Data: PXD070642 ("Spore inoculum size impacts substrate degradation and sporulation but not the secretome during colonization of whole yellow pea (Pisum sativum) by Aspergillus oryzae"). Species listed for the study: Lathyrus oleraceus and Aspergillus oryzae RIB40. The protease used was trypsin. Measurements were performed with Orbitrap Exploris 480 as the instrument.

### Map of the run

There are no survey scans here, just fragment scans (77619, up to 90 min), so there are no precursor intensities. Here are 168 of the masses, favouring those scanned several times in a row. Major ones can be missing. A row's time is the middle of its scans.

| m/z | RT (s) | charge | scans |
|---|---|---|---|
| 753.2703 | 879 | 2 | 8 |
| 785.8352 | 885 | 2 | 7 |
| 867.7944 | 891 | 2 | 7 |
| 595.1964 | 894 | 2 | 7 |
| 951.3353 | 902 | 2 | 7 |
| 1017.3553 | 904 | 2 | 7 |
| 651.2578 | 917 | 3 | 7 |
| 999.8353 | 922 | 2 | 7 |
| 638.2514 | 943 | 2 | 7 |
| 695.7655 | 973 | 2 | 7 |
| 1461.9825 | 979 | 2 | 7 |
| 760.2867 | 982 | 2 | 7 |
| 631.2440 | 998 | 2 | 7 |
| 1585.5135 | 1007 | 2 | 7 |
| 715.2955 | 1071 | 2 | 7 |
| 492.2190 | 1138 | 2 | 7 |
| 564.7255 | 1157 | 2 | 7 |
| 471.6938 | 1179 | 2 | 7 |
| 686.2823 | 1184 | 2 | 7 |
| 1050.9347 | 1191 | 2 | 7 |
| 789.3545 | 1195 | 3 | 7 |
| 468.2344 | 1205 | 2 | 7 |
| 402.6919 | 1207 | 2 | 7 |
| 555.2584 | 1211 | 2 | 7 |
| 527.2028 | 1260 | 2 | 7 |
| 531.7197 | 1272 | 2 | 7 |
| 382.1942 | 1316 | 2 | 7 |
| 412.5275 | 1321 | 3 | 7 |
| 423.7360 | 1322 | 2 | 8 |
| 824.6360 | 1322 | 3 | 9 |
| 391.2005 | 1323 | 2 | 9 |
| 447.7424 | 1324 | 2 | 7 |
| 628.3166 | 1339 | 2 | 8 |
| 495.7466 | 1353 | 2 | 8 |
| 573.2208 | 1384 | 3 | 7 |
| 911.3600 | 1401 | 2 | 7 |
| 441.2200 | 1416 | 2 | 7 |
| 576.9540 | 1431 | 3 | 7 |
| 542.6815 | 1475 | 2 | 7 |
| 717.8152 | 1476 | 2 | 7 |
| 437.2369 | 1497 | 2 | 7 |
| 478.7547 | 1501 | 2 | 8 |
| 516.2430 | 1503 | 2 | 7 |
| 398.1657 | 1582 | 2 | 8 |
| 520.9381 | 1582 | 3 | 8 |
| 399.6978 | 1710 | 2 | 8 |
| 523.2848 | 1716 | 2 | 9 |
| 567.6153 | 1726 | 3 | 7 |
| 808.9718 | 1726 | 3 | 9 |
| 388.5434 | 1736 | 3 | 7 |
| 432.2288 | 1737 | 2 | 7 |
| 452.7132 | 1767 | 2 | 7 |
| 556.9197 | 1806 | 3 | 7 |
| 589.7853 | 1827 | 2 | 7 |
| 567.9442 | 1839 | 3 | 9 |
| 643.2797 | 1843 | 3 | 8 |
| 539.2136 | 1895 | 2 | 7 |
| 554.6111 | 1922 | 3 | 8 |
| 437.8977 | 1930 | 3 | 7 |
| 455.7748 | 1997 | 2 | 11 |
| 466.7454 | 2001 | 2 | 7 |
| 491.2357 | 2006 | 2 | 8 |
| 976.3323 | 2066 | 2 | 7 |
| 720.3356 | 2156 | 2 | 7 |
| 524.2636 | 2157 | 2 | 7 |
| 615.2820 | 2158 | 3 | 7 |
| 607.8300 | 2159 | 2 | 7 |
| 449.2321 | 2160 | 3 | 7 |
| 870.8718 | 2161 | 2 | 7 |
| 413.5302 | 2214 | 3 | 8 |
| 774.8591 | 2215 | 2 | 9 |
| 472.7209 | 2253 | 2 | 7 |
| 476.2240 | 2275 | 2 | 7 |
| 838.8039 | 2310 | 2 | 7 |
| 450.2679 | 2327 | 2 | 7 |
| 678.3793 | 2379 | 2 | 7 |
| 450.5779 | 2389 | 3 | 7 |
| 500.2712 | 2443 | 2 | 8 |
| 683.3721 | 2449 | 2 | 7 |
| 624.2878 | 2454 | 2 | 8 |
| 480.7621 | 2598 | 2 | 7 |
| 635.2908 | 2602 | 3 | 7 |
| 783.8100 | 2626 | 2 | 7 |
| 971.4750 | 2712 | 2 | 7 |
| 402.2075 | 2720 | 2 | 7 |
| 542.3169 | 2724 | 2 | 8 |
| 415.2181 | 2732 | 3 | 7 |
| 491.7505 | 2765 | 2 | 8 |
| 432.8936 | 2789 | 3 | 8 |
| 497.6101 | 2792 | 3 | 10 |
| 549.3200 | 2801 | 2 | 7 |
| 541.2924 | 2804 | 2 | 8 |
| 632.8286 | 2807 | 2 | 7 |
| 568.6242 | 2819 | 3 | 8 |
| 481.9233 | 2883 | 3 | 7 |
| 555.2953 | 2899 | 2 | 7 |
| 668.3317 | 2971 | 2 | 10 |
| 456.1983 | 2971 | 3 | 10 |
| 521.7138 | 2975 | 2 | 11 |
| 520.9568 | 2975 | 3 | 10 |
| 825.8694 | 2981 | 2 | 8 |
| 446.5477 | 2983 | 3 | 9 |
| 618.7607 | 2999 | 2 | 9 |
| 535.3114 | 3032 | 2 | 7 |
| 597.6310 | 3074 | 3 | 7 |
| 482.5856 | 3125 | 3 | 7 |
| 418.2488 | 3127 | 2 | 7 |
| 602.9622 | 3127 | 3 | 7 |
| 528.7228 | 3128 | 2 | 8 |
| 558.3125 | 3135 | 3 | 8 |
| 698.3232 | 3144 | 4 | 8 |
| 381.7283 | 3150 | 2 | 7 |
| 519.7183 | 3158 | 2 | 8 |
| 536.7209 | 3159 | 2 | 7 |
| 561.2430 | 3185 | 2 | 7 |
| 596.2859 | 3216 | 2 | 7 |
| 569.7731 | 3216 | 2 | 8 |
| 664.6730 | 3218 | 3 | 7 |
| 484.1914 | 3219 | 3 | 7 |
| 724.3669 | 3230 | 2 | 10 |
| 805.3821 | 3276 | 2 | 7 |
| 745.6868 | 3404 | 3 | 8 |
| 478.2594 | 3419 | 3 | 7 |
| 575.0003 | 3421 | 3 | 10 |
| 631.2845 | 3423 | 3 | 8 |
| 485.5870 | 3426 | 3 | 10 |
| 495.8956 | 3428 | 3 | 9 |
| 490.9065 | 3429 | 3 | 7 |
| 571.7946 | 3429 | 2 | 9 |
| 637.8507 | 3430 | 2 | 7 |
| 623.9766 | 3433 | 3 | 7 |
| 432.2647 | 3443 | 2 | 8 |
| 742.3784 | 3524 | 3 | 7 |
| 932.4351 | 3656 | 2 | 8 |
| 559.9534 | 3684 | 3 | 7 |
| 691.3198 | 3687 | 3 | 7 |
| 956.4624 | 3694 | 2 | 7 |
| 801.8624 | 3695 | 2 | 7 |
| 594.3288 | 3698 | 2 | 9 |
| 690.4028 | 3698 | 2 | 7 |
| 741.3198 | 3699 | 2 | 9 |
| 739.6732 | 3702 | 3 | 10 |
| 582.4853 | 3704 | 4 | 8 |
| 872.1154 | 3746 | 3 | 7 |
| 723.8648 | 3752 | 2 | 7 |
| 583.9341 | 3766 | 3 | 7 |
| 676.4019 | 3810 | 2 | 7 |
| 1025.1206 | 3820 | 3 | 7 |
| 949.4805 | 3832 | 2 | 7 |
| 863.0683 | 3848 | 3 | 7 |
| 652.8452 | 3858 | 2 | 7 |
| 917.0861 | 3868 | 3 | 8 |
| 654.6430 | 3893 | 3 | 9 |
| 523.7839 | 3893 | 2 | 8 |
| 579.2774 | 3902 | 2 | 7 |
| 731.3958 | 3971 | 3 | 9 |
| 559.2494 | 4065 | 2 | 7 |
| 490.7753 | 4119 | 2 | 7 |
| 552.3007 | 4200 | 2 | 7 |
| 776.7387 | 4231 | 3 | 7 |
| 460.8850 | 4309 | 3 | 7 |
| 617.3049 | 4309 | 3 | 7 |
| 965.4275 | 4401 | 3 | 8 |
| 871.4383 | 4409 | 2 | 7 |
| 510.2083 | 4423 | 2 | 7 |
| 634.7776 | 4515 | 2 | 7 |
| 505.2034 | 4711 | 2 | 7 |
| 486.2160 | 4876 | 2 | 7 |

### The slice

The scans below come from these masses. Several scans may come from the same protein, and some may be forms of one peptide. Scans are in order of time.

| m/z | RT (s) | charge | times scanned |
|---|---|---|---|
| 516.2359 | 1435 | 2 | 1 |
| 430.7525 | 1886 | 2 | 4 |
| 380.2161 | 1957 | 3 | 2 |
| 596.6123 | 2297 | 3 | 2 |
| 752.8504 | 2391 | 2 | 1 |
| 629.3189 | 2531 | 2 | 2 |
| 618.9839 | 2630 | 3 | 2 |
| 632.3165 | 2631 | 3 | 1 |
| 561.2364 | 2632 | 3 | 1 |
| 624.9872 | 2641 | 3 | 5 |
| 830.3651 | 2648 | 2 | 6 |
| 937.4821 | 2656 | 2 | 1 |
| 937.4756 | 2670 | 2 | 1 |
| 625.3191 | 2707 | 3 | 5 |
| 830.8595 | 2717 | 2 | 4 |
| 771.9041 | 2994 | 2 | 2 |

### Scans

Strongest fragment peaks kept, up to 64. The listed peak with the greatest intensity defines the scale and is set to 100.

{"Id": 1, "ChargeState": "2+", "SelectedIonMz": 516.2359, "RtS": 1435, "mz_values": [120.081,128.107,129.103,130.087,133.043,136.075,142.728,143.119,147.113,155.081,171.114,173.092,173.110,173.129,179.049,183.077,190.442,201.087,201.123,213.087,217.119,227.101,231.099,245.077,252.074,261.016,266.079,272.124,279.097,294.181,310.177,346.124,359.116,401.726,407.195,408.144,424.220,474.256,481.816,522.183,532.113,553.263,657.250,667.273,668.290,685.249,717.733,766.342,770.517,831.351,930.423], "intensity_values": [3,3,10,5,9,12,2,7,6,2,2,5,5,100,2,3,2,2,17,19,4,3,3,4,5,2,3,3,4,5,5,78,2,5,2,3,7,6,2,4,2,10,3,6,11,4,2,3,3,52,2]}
Leading candidate: TVYDENYK
Chance of being right: 99%
Lower-ranked matches: n/a
Fragment matches: 129.103 y1-H2O, 130.087 y1-NH3, 136.075 immonium Y, 147.113 y1, 173.129 a2, 201.123 b2, 245.077 int(DE), 279.097 int(YD), 310.177 y2, 407.195 y3-NH3, 408.144 int(YDE), 424.220 y3, 522.183 int(YDEN), 553.263 y4, 668.290 y5, 831.351 y6, 930.423 y7

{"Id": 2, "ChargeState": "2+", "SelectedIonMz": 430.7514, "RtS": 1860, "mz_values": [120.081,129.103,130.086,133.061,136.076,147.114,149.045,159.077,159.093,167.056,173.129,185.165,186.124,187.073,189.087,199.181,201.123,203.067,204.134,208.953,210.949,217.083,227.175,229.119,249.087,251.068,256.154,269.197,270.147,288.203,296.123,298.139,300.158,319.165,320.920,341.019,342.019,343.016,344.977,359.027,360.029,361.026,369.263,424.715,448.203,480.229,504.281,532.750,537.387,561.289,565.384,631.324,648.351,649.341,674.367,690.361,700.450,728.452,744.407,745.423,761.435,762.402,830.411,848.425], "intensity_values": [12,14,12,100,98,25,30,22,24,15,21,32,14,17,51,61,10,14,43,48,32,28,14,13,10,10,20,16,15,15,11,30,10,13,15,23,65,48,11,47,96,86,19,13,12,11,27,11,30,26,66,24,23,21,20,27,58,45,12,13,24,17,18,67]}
Leading candidate: VLRPVYN
Chance of being right: 98%
Lower-ranked matches: n/a
Fragment matches: 133.061 y1, 136.076 immonium Y, 185.165 a2, 296.123 y2, 369.263 b3, 537.387 a5, 565.384 b5, 631.324 y5-NH3, 648.351 y5, 700.450 a6, 728.452 b6, 744.407 y6-NH3, 761.435 y6

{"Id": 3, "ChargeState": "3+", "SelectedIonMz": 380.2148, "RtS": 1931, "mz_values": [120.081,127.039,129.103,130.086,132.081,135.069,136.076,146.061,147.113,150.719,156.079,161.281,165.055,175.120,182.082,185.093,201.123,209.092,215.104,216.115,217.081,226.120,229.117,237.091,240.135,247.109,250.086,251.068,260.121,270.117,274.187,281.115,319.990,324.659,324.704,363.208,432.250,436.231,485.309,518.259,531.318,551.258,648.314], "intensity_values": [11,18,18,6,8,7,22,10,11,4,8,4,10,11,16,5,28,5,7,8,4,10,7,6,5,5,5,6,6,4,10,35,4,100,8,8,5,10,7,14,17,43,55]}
Leading candidate: no peptide assigned

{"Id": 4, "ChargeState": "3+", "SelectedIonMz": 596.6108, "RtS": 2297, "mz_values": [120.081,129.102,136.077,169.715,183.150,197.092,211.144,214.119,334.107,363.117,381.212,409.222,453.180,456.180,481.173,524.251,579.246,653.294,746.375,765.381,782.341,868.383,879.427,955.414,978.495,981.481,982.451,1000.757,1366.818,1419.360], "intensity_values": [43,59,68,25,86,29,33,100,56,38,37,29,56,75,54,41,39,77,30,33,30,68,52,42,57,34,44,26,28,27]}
Leading candidate: KIDFQNSSSGAEDSFR
Chance of being right: 90%
Lower-ranked matches: n/a
Fragment matches: 120.081 immonium F, 409.222 y3, 524.251 y4, 653.294 y5, 746.375 b6, 868.383 y8, 955.414 y9

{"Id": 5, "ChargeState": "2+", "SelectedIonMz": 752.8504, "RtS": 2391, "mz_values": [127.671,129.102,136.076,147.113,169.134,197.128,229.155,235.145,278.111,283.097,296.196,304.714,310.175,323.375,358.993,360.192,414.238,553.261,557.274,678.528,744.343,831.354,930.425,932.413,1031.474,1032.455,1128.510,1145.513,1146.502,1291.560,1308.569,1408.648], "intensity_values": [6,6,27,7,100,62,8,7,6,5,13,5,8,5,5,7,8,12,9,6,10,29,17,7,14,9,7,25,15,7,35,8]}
Against scan 1, the neutral mass is about 473.23 Da heavier. Recurring here: scan 1's y1, y2, y4, y6 and y7.
Leading candidate: PVYNTVYDENYK
Chance of being right: 99%
Lower-ranked matches: n/a
Fragment matches: 129.102 y1-H2O, 136.076 immonium Y, 147.113 y1, 169.134 a2, 197.128 b2, 310.175 y2, 360.192 b3, 553.261 y4, 557.274 b5-H2O, 744.343 prec-NH3^2, 831.354 y6, 930.425 y7, 1031.474 y8, 1145.513 y9, 1291.560 y10-NH3, 1308.569 y10

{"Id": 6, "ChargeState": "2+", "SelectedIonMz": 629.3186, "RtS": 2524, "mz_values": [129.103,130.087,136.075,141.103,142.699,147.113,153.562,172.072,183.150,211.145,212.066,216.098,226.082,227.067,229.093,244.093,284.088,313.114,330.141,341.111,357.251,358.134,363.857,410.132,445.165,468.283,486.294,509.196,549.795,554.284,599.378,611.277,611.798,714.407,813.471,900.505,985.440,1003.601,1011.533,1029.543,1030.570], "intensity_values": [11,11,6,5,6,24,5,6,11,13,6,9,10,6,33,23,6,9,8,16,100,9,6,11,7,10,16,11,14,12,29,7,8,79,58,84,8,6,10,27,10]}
Leading candidate: GGNESVDLEPIK
Chance of being right: 99%
Lower-ranked matches: n/a
Fragment matches: 129.103 y1-H2O, 130.087 y1-NH3, 147.113 y1, 172.072 int(GN), 183.150 int(PI-CO), 211.145 int(PI), 212.066 b3-NH3, 216.098 int(NE-CO), 226.082 int(NE-H2O), 229.093 b3, 244.093 int(NE), 330.141 a4, 341.111 b4-NH3, 357.251 y3, 358.134 b4, 445.165 b5, 468.283 y4-H2O, 486.294 y4, 599.378 y5, 714.407 y6, 813.471 y7, 900.505 y8, 1011.533 y9-H2O, 1029.543 y9

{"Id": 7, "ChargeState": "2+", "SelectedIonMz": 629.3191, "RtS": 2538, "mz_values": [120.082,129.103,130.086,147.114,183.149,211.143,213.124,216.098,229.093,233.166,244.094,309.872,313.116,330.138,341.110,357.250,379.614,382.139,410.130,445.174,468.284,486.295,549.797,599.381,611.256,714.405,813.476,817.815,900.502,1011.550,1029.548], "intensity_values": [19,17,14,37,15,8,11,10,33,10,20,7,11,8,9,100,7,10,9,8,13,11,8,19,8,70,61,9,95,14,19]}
The same precursor as scan 6 and at about the same time. Recurring here: that scan's y1, y3, y4, y5, y6, y7, y8 and y9.
Leading candidate: GGNESVDLEPIK
Chance of being right: 99%
Lower-ranked matches: n/a
Fragment matches: 129.103 y1-H2O, 130.086 y1-NH3, 147.114 y1, 183.149 int(PI-CO), 211.143 int(PI), 216.098 int(NE-CO), 229.093 b3, 244.094 int(NE), 341.110 b4-NH3, 357.250 y3, 445.174 b5, 468.284 y4-H2O, 486.295 y4, 599.381 y5, 714.405 y6, 813.476 y7, 900.502 y8, 1011.550 y9-H2O, 1029.548 y9

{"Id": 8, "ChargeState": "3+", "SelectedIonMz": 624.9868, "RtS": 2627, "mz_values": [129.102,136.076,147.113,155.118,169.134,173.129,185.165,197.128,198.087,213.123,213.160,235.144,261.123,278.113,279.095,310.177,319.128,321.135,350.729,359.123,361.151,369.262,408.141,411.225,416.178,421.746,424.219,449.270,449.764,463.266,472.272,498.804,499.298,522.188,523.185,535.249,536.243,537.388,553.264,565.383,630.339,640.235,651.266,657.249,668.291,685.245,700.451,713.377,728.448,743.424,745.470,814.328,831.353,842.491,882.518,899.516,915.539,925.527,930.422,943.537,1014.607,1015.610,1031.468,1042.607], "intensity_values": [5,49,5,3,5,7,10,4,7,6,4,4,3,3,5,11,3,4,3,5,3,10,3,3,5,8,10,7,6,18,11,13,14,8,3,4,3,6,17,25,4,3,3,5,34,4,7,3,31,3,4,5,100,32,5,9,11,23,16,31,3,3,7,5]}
Against scan 5, the neutral mass is about 368.25 Da heavier. Shared peaks include scan 5's y1, y2, y4, y6, y7 and y8. Moved by the same mass: that scan's b2 to 565.383 (b5 here), b3 to 728.448 (b6 here).
Leading candidate: VLRPVYNTVYDENYK
Chance of being right: 99%
Lower-ranked matches: n/a
Fragment matches: 129.102 y1-H2O, 136.076 immonium Y, 147.113 y1, 169.134 int(PV-CO), 185.165 a2, 197.128 int(PV), 213.160 b2, 278.113 int(YN), 310.177 y2, 359.123 int(DEN), 369.262 b3, 408.141 int(YDE), 416.178 y6^2, 421.746 b7^2, 424.219 y3, 463.266 b8-H2O^2, 472.272 b8^2, 522.188 int(YDEN), 535.249 y4-H2O, 537.388 a5, 553.264 y4, 565.383 b5, 651.266 y5-NH3, 668.291 y5, 700.451 a6, 728.448 b6, 814.328 y6-NH3, 831.353 y6, 842.491 b7, 915.539 a8, 925.527 b8-H2O, 930.422 y7, 943.537 b8, 1014.607 a9, 1015.610 a9 M+1, 1031.468 y8, 1042.607 b9

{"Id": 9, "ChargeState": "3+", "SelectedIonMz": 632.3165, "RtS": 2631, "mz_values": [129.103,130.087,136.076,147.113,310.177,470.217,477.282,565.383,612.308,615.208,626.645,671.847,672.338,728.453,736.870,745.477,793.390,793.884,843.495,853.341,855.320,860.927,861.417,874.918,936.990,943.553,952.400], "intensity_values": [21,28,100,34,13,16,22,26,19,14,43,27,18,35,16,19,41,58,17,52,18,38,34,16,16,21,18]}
Relative to scan 8, the neutral mass is about 21.99 Da heavier. Shared peaks include that scan's b5, b6, b8, y1 and y2. Shifted by that mass: that scan's y6 to 853.341, y7 to 952.400.
Leading candidate: VLRPVYNTVYDENYK, carrying a sodium ion in place of a proton (+21.982 Da) at an undetermined site
Chance of being right: 90%
Lower-ranked matches: n/a
Fragment matches: 129.103 y1-H2O, 130.087 y1-NH3, 136.076 immonium Y, 147.113 y1, 310.177 y2, 565.383 b5, 626.645 prec-NH3^3, 671.847 b11^2, 728.453 b6, 793.390 b13^2, 853.341 y6, 874.918 b14^2, 943.553 b8, 952.400 y7

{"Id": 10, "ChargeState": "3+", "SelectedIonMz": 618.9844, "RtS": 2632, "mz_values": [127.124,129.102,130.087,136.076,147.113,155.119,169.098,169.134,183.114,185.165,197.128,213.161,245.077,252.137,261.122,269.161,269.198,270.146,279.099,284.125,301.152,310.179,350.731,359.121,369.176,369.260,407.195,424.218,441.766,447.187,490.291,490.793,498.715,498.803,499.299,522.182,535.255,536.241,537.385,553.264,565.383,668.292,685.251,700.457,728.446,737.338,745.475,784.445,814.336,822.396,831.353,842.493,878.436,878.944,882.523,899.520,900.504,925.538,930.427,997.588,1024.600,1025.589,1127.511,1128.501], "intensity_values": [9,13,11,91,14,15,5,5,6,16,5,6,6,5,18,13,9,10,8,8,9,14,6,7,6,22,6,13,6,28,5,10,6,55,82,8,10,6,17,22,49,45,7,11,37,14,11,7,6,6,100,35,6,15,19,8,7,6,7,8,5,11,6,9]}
Relative to scan 8, the neutral mass is about 18.01 Da lighter. The peaks in common include scan 8's b7, y1, y2, y3, y4, y5, y6 and y7. Shifted by that mass: scan 8's b8 to 925.538, b9 to 1024.600.
Leading candidate: VLRPVYNT[Dehydrated]VYDENYK
Chance of being right: 90%
Lower-ranked matches: n/a
Fragment matches: 129.102 y1-H2O, 130.087 y1-NH3, 136.076 immonium Y, 147.113 y1, 155.119 int(T[Dehydrated]V-CO), 169.134 int(PV-CO), 183.114 int(T[Dehydrated]V), 185.165 a2, 197.128 int(PV), 213.161 b2, 245.077 int(DE), 279.099 int(YD), 310.179 y2, 359.121 int(DEN), 369.260 b3, 407.195 y3-NH3, 424.218 y3, 498.715 y8-NH3^2, 522.182 int(YDEN), 535.255 y4-H2O, 536.241 y4-NH3, 537.385 a5, 553.264 y4, 565.383 b5, 668.292 y5, 700.457 a6, 728.446 b6, 814.336 y6-NH3, 831.353 y6, 842.493 b7, 878.436 y14^2, 925.538 b8, 930.427 y7, 1024.600 b9, 1127.511 y9

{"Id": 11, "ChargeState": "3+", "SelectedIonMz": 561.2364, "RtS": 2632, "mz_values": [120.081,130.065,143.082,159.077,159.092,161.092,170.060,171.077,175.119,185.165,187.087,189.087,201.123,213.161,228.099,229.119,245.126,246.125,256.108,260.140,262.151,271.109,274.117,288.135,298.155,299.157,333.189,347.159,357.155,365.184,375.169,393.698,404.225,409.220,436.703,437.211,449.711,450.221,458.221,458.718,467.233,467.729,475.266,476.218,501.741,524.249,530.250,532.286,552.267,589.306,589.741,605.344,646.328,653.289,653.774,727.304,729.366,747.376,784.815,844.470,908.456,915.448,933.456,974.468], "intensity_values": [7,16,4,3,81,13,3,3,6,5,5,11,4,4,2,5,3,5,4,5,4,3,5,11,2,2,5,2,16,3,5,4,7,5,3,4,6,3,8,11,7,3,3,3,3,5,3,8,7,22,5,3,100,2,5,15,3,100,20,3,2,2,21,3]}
Leading candidate: IDFQNSSSGAEDSFR with a sodium ion in place of a proton (+21.982 Da); the site is not settled
Chance of being right: 40%
Lower-ranked matches: n/a
Fragment matches: 120.081 immonium F, 175.119 y1, 201.123 a2, 229.119 b2, 409.220 y3, 524.249 y4, 589.741 y11^2, 653.774 y12^2, 727.304 y13^2, 784.815 y14^2

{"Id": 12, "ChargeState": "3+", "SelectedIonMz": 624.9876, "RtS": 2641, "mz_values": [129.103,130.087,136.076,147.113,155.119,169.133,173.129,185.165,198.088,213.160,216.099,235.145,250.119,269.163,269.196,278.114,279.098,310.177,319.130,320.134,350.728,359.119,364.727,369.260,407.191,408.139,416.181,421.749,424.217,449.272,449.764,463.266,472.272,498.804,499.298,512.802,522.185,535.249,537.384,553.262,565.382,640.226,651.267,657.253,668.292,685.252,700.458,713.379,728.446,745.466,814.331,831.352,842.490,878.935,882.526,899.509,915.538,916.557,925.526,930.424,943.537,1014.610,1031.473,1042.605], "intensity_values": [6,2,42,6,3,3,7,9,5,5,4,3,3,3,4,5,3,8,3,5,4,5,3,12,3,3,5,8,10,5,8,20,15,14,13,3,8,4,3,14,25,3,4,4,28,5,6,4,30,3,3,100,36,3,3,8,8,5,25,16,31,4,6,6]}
Same precursor as scan 8 and at about the same time. Recurring here: scan 8's y2, y3, y4, y5, y6, y6^2, y7 and y8.
Leading candidate: VLRPVYNTVYDENYK
Chance of being right: 99%
Lower-ranked matches: n/a
Fragment matches: 129.103 y1-H2O, 130.087 y1-NH3, 136.076 immonium Y, 147.113 y1, 185.165 a2, 198.088 int(NT-H2O), 213.160 b2, 216.099 int(NT), 250.119 int(YN-CO), 278.114 int(YN), 279.098 int(YD), 310.177 y2, 359.119 int(DEN), 364.727 b6^2, 369.260 b3, 407.191 y3-NH3, 408.139 int(YDE), 416.181 y6^2, 421.749 b7^2, 424.217 y3, 463.266 b8-H2O^2, 472.272 b8^2, 512.802 b9-H2O^2, 522.185 int(YDEN), 535.249 y4-H2O, 537.384 a5, 553.262 y4, 565.382 b5, 651.267 y5-NH3, 668.292 y5, 728.446 b6, 814.331 y6-NH3, 831.352 y6, 842.490 b7, 878.935 y14-NH3^2, 915.538 a8, 925.526 b8-H2O, 930.424 y7, 943.537 b8, 1014.610 a9, 1031.473 y8, 1042.605 b9

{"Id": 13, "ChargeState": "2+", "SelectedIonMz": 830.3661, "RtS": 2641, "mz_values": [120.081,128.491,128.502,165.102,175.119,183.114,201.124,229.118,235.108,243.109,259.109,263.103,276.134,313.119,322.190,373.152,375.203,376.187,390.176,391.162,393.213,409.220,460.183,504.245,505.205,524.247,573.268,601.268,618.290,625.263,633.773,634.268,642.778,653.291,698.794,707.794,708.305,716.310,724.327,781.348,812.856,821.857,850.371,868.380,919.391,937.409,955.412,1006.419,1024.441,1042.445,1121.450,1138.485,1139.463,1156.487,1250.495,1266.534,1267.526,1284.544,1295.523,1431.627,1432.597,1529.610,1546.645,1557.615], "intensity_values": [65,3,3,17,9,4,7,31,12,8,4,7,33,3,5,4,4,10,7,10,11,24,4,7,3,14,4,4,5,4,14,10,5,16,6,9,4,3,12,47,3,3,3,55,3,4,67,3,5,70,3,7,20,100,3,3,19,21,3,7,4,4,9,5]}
Against scan 4, this peptide measures about 128.09 Da lighter. Shared peaks include scan 4's y3, y4, y5, y8 and y9. Moved by the same mass: scan 4's b6 to 618.290 (b5 here).
Leading candidate: IDFQNSSSGAEDSFR
Chance of being right: 99%
Lower-ranked matches: n/a
Fragment matches: 120.081 immonium F, 175.119 y1, 201.124 a2, 229.118 b2, 235.108 int(SF), 243.109 int(QN), 263.103 int(DF), 276.134 int(FQ), 322.190 y2, 376.187 b3, 390.176 int(FQN), 391.162 int(DFQ), 409.220 y3, 504.245 b4, 505.205 int(DFQN), 524.247 y4, 601.268 b5-NH3, 618.290 b5, 633.773 y12-H2O^2, 634.268 y12-NH3^2, 642.778 y12^2, 653.291 y5, 707.794 y13-NH3^2, 716.310 y13^2, 724.327 y6, 781.348 y7, 821.857 prec-NH3^2, 850.371 y8-H2O, 868.380 y8, 937.409 y9-H2O, 955.412 y9, 1024.441 y10-H2O, 1042.445 y10, 1138.485 y11-H2O, 1139.463 y11-NH3, 1156.487 y11, 1266.534 y12-H2O, 1267.526 y12-NH3, 1284.544 y12, 1431.627 y13, 1529.610 y14-NH3, 1546.645 y14

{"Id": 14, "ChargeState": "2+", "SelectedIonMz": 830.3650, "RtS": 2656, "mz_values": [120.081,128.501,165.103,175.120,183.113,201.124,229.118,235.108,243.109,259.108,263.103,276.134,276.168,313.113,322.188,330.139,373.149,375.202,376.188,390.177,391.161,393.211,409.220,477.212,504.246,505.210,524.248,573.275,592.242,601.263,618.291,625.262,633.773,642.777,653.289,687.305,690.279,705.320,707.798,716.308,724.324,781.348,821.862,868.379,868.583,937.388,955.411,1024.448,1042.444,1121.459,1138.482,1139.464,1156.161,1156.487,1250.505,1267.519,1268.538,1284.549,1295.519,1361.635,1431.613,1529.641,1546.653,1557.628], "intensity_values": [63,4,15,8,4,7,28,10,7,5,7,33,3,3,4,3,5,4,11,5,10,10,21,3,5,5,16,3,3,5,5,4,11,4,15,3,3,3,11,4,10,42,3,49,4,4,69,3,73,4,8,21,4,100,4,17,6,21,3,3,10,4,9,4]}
The same precursor as scan 13 and at about the same time. Shared peaks include scan 13's y9, y10, y11, y12, y12^2, y13, y13^2 and y14.
Leading candidate: IDFQNSSSGAEDSFR
Chance of being right: 99%
Lower-ranked matches: n/a
Fragment matches: 120.081 immonium F, 175.120 y1, 201.124 a2, 229.118 b2, 235.108 int(SF), 243.109 int(QN), 263.103 int(DF), 276.134 int(FQ), 322.188 y2, 330.139 int(QNS), 376.188 b3, 390.177 int(FQN), 391.161 int(DFQ), 409.220 y3, 477.212 int(FQNS), 504.246 b4, 524.248 y4, 601.263 b5-NH3, 618.291 b5, 633.773 y12-H2O^2, 642.777 y12^2, 653.289 y5, 687.305 b6-H2O, 705.320 b6, 707.798 y13-NH3^2, 716.308 y13^2, 724.324 y6, 781.348 y7, 868.379 y8, 955.411 y9, 1042.444 y10, 1138.482 y11-H2O, 1139.464 y11-NH3, 1156.487 y11, 1267.519 y12-NH3, 1284.549 y12, 1431.613 y13, 1546.653 y14

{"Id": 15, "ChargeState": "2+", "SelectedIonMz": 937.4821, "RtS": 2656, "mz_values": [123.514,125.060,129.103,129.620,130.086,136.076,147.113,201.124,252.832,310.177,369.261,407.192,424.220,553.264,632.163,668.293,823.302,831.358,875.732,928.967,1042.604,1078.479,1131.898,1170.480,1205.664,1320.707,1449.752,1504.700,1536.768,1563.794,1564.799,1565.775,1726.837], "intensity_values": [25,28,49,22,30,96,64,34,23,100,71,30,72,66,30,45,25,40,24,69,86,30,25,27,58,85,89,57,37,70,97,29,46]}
Leading candidate: VLRPVYNTVYDENYK as its M+1 isotope
Chance of being right: 99%
Lower-ranked matches: n/a
Fragment matches: 129.103 y1-H2O, 130.086 y1-NH3, 136.076 immonium Y, 147.113 y1, 201.124 int(TV), 310.177 y2, 369.261 b3, 407.192 y3-NH3, 424.220 y3, 553.264 y4, 668.293 y5, 831.358 y6, 1042.604 b9, 1205.664 b10, 1320.707 b11, 1449.752 b12, 1504.700 y12, 1563.794 b13, 1564.799 b13 M+1, 1726.837 b14

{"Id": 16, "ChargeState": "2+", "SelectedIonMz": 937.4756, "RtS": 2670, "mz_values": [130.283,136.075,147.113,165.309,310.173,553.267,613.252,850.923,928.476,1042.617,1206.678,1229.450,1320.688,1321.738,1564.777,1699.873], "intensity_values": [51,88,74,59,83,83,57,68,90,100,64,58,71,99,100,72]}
Leading candidate: VLRPVYNTVYDENYK as its M+1 isotope
Chance of being right: 70%
Lower-ranked matches: VLRPVYNTVYDEN[Deamidated]YK (15%)
The 1 Da shift has two readings: isotope or deamidation.
Fragment matches (best match): 136.075 immonium Y, 147.113 y1, 310.173 y2, 553.267 y4, 928.476 prec-NH3^2, 1042.617 b9, 1320.688 b11

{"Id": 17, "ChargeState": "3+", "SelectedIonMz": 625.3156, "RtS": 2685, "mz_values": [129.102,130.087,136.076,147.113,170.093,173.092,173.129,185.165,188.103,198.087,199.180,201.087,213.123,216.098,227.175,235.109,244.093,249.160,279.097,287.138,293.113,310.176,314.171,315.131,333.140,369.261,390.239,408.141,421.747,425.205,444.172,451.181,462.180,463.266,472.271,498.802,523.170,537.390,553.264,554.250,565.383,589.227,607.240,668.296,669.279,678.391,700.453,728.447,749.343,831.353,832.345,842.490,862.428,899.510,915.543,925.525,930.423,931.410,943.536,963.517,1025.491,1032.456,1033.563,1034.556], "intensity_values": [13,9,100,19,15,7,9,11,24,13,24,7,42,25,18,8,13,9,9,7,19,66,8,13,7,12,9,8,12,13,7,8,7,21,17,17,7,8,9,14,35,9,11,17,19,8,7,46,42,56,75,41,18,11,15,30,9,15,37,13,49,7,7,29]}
Against scan 12, the neutral mass is about 0.98 Da heavier. The peaks in common include scan 12's b5, b6, b7, b7^2, b8, b8^2, y1 and y2. Shifted by that mass: scan 12's y3 to 425.205, y4 to 554.250, y5 to 669.279, y6 to 832.345, y7 to 931.410.
Leading candidate: VLRPVYNTVYDEN[Deamidated]YK
Chance of being right: 99%
Lower-ranked matches: n/a
Fragment matches: 129.102 y1-H2O, 130.087 y1-NH3, 136.076 immonium Y, 147.113 y1, 185.165 a2, 188.103 int(NT-CO), 198.087 int(NT-H2O), 216.098 int(NT), 279.097 int(YD), 310.176 y2, 369.261 b3, 408.141 int(YDE), 421.747 b7^2, 425.205 y3, 463.266 b8-H2O^2, 472.271 b8^2, 523.170 int(YDEN[Deamidated]), 537.390 a5, 554.250 y4, 565.383 b5, 669.279 y5, 700.453 a6, 728.447 b6, 832.345 y6, 842.490 b7, 915.543 a8, 925.525 b8-H2O, 931.410 y7, 943.536 b8, 1032.456 y8

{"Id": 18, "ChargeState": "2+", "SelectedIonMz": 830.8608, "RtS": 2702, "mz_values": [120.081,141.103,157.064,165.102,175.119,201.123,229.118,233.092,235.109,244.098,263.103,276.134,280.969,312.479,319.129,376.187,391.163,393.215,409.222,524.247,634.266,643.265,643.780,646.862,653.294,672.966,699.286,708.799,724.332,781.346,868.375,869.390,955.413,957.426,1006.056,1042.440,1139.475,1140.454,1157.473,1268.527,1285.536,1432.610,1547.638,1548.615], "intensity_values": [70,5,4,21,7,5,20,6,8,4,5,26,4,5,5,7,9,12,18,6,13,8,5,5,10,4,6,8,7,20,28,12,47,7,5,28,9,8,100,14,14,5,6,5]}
Compared with scan 13, this peptide measures about 0.99 Da heavier. The peaks in common include scan 13's y3, y4, y5, y6, y7, y8, y9 and y10. Moved by the same mass, divided by the ion's charge: that scan's y11 to 1157.473, y12 to 1285.536, y12^2 to 643.265, y13 to 1432.610, y14 to 1547.638.
Leading candidate: IDFQN[Deamidated]SSSGAEDSFR
Chance of being right: 99%
Lower-ranked matches: n/a
Fragment matches: 120.081 immonium F, 175.119 y1, 201.123 a2, 229.118 b2, 235.109 int(SF), 263.103 int(DF), 276.134 int(FQ), 376.187 b3, 391.163 int(DFQ), 409.222 y3, 524.247 y4, 634.266 y12-H2O^2, 643.265 y12^2, 653.294 y5, 724.332 y6, 781.346 y7, 868.375 y8, 955.413 y9, 1042.440 y10, 1139.475 y11-H2O, 1140.454 y11-NH3, 1157.473 y11, 1268.527 y12-NH3, 1285.536 y12, 1432.610 y13, 1547.638 y14

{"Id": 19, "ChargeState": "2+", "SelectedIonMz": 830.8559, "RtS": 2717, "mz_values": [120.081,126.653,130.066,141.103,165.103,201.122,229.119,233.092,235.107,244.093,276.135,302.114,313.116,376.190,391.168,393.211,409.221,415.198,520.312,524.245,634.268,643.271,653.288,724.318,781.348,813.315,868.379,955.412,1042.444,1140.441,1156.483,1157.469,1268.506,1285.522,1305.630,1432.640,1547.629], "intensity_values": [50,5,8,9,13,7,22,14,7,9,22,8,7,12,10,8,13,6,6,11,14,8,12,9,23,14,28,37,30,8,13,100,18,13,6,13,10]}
The same precursor as scan 18 and at about the same time. Recurring here: scan 18's y7, y8, y9, y10, y11, y12, y12^2 and y14.
Leading candidate: IDFQN[Deamidated]SSSGAEDSFR
Chance of being right: 95%
Lower-ranked matches: n/a
Fragment matches: 120.081 immonium F, 201.122 a2, 229.119 b2, 235.107 int(SF), 244.093 int(QN[Deamidated]), 276.135 int(FQ), 376.190 b3, 409.221 y3, 524.245 y4, 634.268 y12-H2O^2, 643.271 y12^2, 653.288 y5, 724.318 y6, 781.348 y7, 868.379 y8, 955.412 y9, 1042.444 y10, 1140.441 y11-NH3, 1157.469 y11, 1268.506 y12-NH3, 1285.522 y12, 1547.629 y14

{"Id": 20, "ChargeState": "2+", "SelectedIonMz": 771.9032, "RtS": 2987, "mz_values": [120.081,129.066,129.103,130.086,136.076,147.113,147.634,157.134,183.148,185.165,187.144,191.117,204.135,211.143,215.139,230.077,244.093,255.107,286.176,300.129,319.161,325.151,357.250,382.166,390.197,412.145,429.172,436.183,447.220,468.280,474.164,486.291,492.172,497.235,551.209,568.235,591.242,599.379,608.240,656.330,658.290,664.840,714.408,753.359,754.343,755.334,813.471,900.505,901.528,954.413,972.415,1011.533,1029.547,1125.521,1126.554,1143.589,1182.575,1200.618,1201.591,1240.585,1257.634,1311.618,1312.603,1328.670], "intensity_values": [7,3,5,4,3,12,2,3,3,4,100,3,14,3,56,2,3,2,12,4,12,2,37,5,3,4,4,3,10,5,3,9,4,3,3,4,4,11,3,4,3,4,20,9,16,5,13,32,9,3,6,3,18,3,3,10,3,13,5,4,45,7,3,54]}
Against scan 7, this peptide measures about 285.17 Da heavier. Shared peaks include that scan's y1, y3, y4, y5, y6, y7, y8 and y9.
Leading candidate: TLAGGNESVDLEPIK
Chance of being right: 99%
Lower-ranked matches: n/a
Fragment matches: 129.066 int(AG), 129.103 y1-H2O, 130.086 y1-NH3, 147.113 y1, 183.148 int(PI-CO), 187.144 a2, 211.143 int(PI), 215.139 b2, 244.093 int(NE), 286.176 b3, 300.129 int(AGGN), 357.250 y3, 468.280 y4-H2O, 486.291 y4, 497.235 b6-NH3, 599.379 y5, 656.330 y13-NH3^2, 664.840 y13^2, 714.408 y6, 813.471 y7, 900.505 y8, 1011.533 y9-H2O, 1029.547 y9, 1126.554 y10-NH3, 1143.589 y10, 1200.618 y11, 1257.634 y12, 1328.670 y13

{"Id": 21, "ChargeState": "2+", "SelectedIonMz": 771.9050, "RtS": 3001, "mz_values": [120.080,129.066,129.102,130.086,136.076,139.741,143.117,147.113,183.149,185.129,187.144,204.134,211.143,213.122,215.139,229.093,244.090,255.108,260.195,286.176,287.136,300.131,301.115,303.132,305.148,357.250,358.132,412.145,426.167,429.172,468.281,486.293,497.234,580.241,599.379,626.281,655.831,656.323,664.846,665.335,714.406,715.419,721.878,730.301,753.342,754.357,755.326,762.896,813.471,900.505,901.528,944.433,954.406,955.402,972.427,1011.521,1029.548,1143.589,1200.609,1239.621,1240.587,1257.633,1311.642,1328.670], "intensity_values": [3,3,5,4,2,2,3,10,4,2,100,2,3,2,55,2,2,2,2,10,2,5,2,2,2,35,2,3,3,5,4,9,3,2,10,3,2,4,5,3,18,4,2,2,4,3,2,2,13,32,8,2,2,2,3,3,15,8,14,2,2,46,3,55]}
The same precursor as scan 20 and at about the same time. Shared peaks include scan 20's y6, y7, y8, y9, y10, y11, y12 and y13.
Leading candidate: TLAGGNESVDLEPIK
Chance of being right: 99%
Lower-ranked matches: n/a
Fragment matches: 129.066 int(AG), 129.102 y1-H2O, 130.086 y1-NH3, 147.113 y1, 183.149 int(PI-CO), 185.129 int(LA), 187.144 a2, 211.143 int(PI), 215.139 b2, 229.093 int(GGN), 260.195 y2, 286.176 b3, 300.131 int(AGGN), 301.115 int(GNE), 357.250 y3, 468.281 y4-H2O, 486.293 y4, 497.234 b6-NH3, 599.379 y5, 626.281 b7-NH3, 655.831 y13-H2O^2, 656.323 y13-NH3^2, 714.406 y6, 762.896 prec-H2O^2, 813.471 y7, 900.505 y8, 944.433 b10, 1029.548 y9, 1143.589 y10, 1200.609 y11, 1239.621 y12-H2O, 1257.633 y12, 1311.642 y13-NH3, 1328.670 y13

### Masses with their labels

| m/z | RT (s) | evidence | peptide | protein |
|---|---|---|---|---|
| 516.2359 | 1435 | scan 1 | TVYDENYK | DNA, SC111 (Q2U8Z1) |
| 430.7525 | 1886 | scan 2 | VLRPVYN | DNA, SC111 (Q2U8Z1) |
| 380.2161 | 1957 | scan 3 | not assigned | - |
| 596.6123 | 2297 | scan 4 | KIDFQNSSSGAEDSFR | DNA, SC111 (Q2U8Z1) |
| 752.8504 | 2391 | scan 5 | PVYNTVYDENYK | DNA, SC111 (Q2U8Z1) |
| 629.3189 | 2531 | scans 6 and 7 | GGNESVDLEPIK | DNA, SC111 (Q2U8Z1) |
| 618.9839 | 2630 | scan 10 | VLRPVYNT[Dehydrated]VYDENYK | DNA, SC111 (Q2U8Z1) |
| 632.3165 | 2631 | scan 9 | VLRPVYNTVYDENYK with a sodium ion in place of a proton (+21.982 Da) (unlocalised) | DNA, SC111 (Q2U8Z1) |
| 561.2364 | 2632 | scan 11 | IDFQNSSSGAEDSFR plus a sodium ion in place of a proton (+21.982 Da), site not determined (only a guess) | DNA, SC111 (Q2U8Z1), if the peptide is right |
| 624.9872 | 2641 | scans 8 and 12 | VLRPVYNTVYDENYK | DNA, SC111 (Q2U8Z1) |
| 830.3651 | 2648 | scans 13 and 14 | IDFQNSSSGAEDSFR | DNA, SC111 (Q2U8Z1) |
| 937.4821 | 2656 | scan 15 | VLRPVYNTVYDENYK as its M+1 isotope | DNA, SC111 (Q2U8Z1) |
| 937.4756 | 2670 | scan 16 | VLRPVYNTVYDENYK as its M+1 isotope (uncertain) | DNA, SC111 (Q2U8Z1), if the peptide is right |
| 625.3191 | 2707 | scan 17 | VLRPVYNTVYDEN[Deamidated]YK | DNA, SC111 (Q2U8Z1) |
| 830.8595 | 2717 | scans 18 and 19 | IDFQN[Deamidated]SSSGAEDSFR | DNA, SC111 (Q2U8Z1) |
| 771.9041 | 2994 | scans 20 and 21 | TLAGGNESVDLEPIK | DNA, SC111 (Q2U8Z1) |

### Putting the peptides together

- Scans 1, 2, 4, 5, 6, 7, 8, 9, 10, 12, 13, 14, 15, 17, 18, 19, 20 and 21: 8 peptides of DNA, SC111 (AO090701000238, Q2U8Z1). These scans cover residues 60-74, 82-97 and 101-115 of its 144 residues. Scans 11 and 16 may belong here too.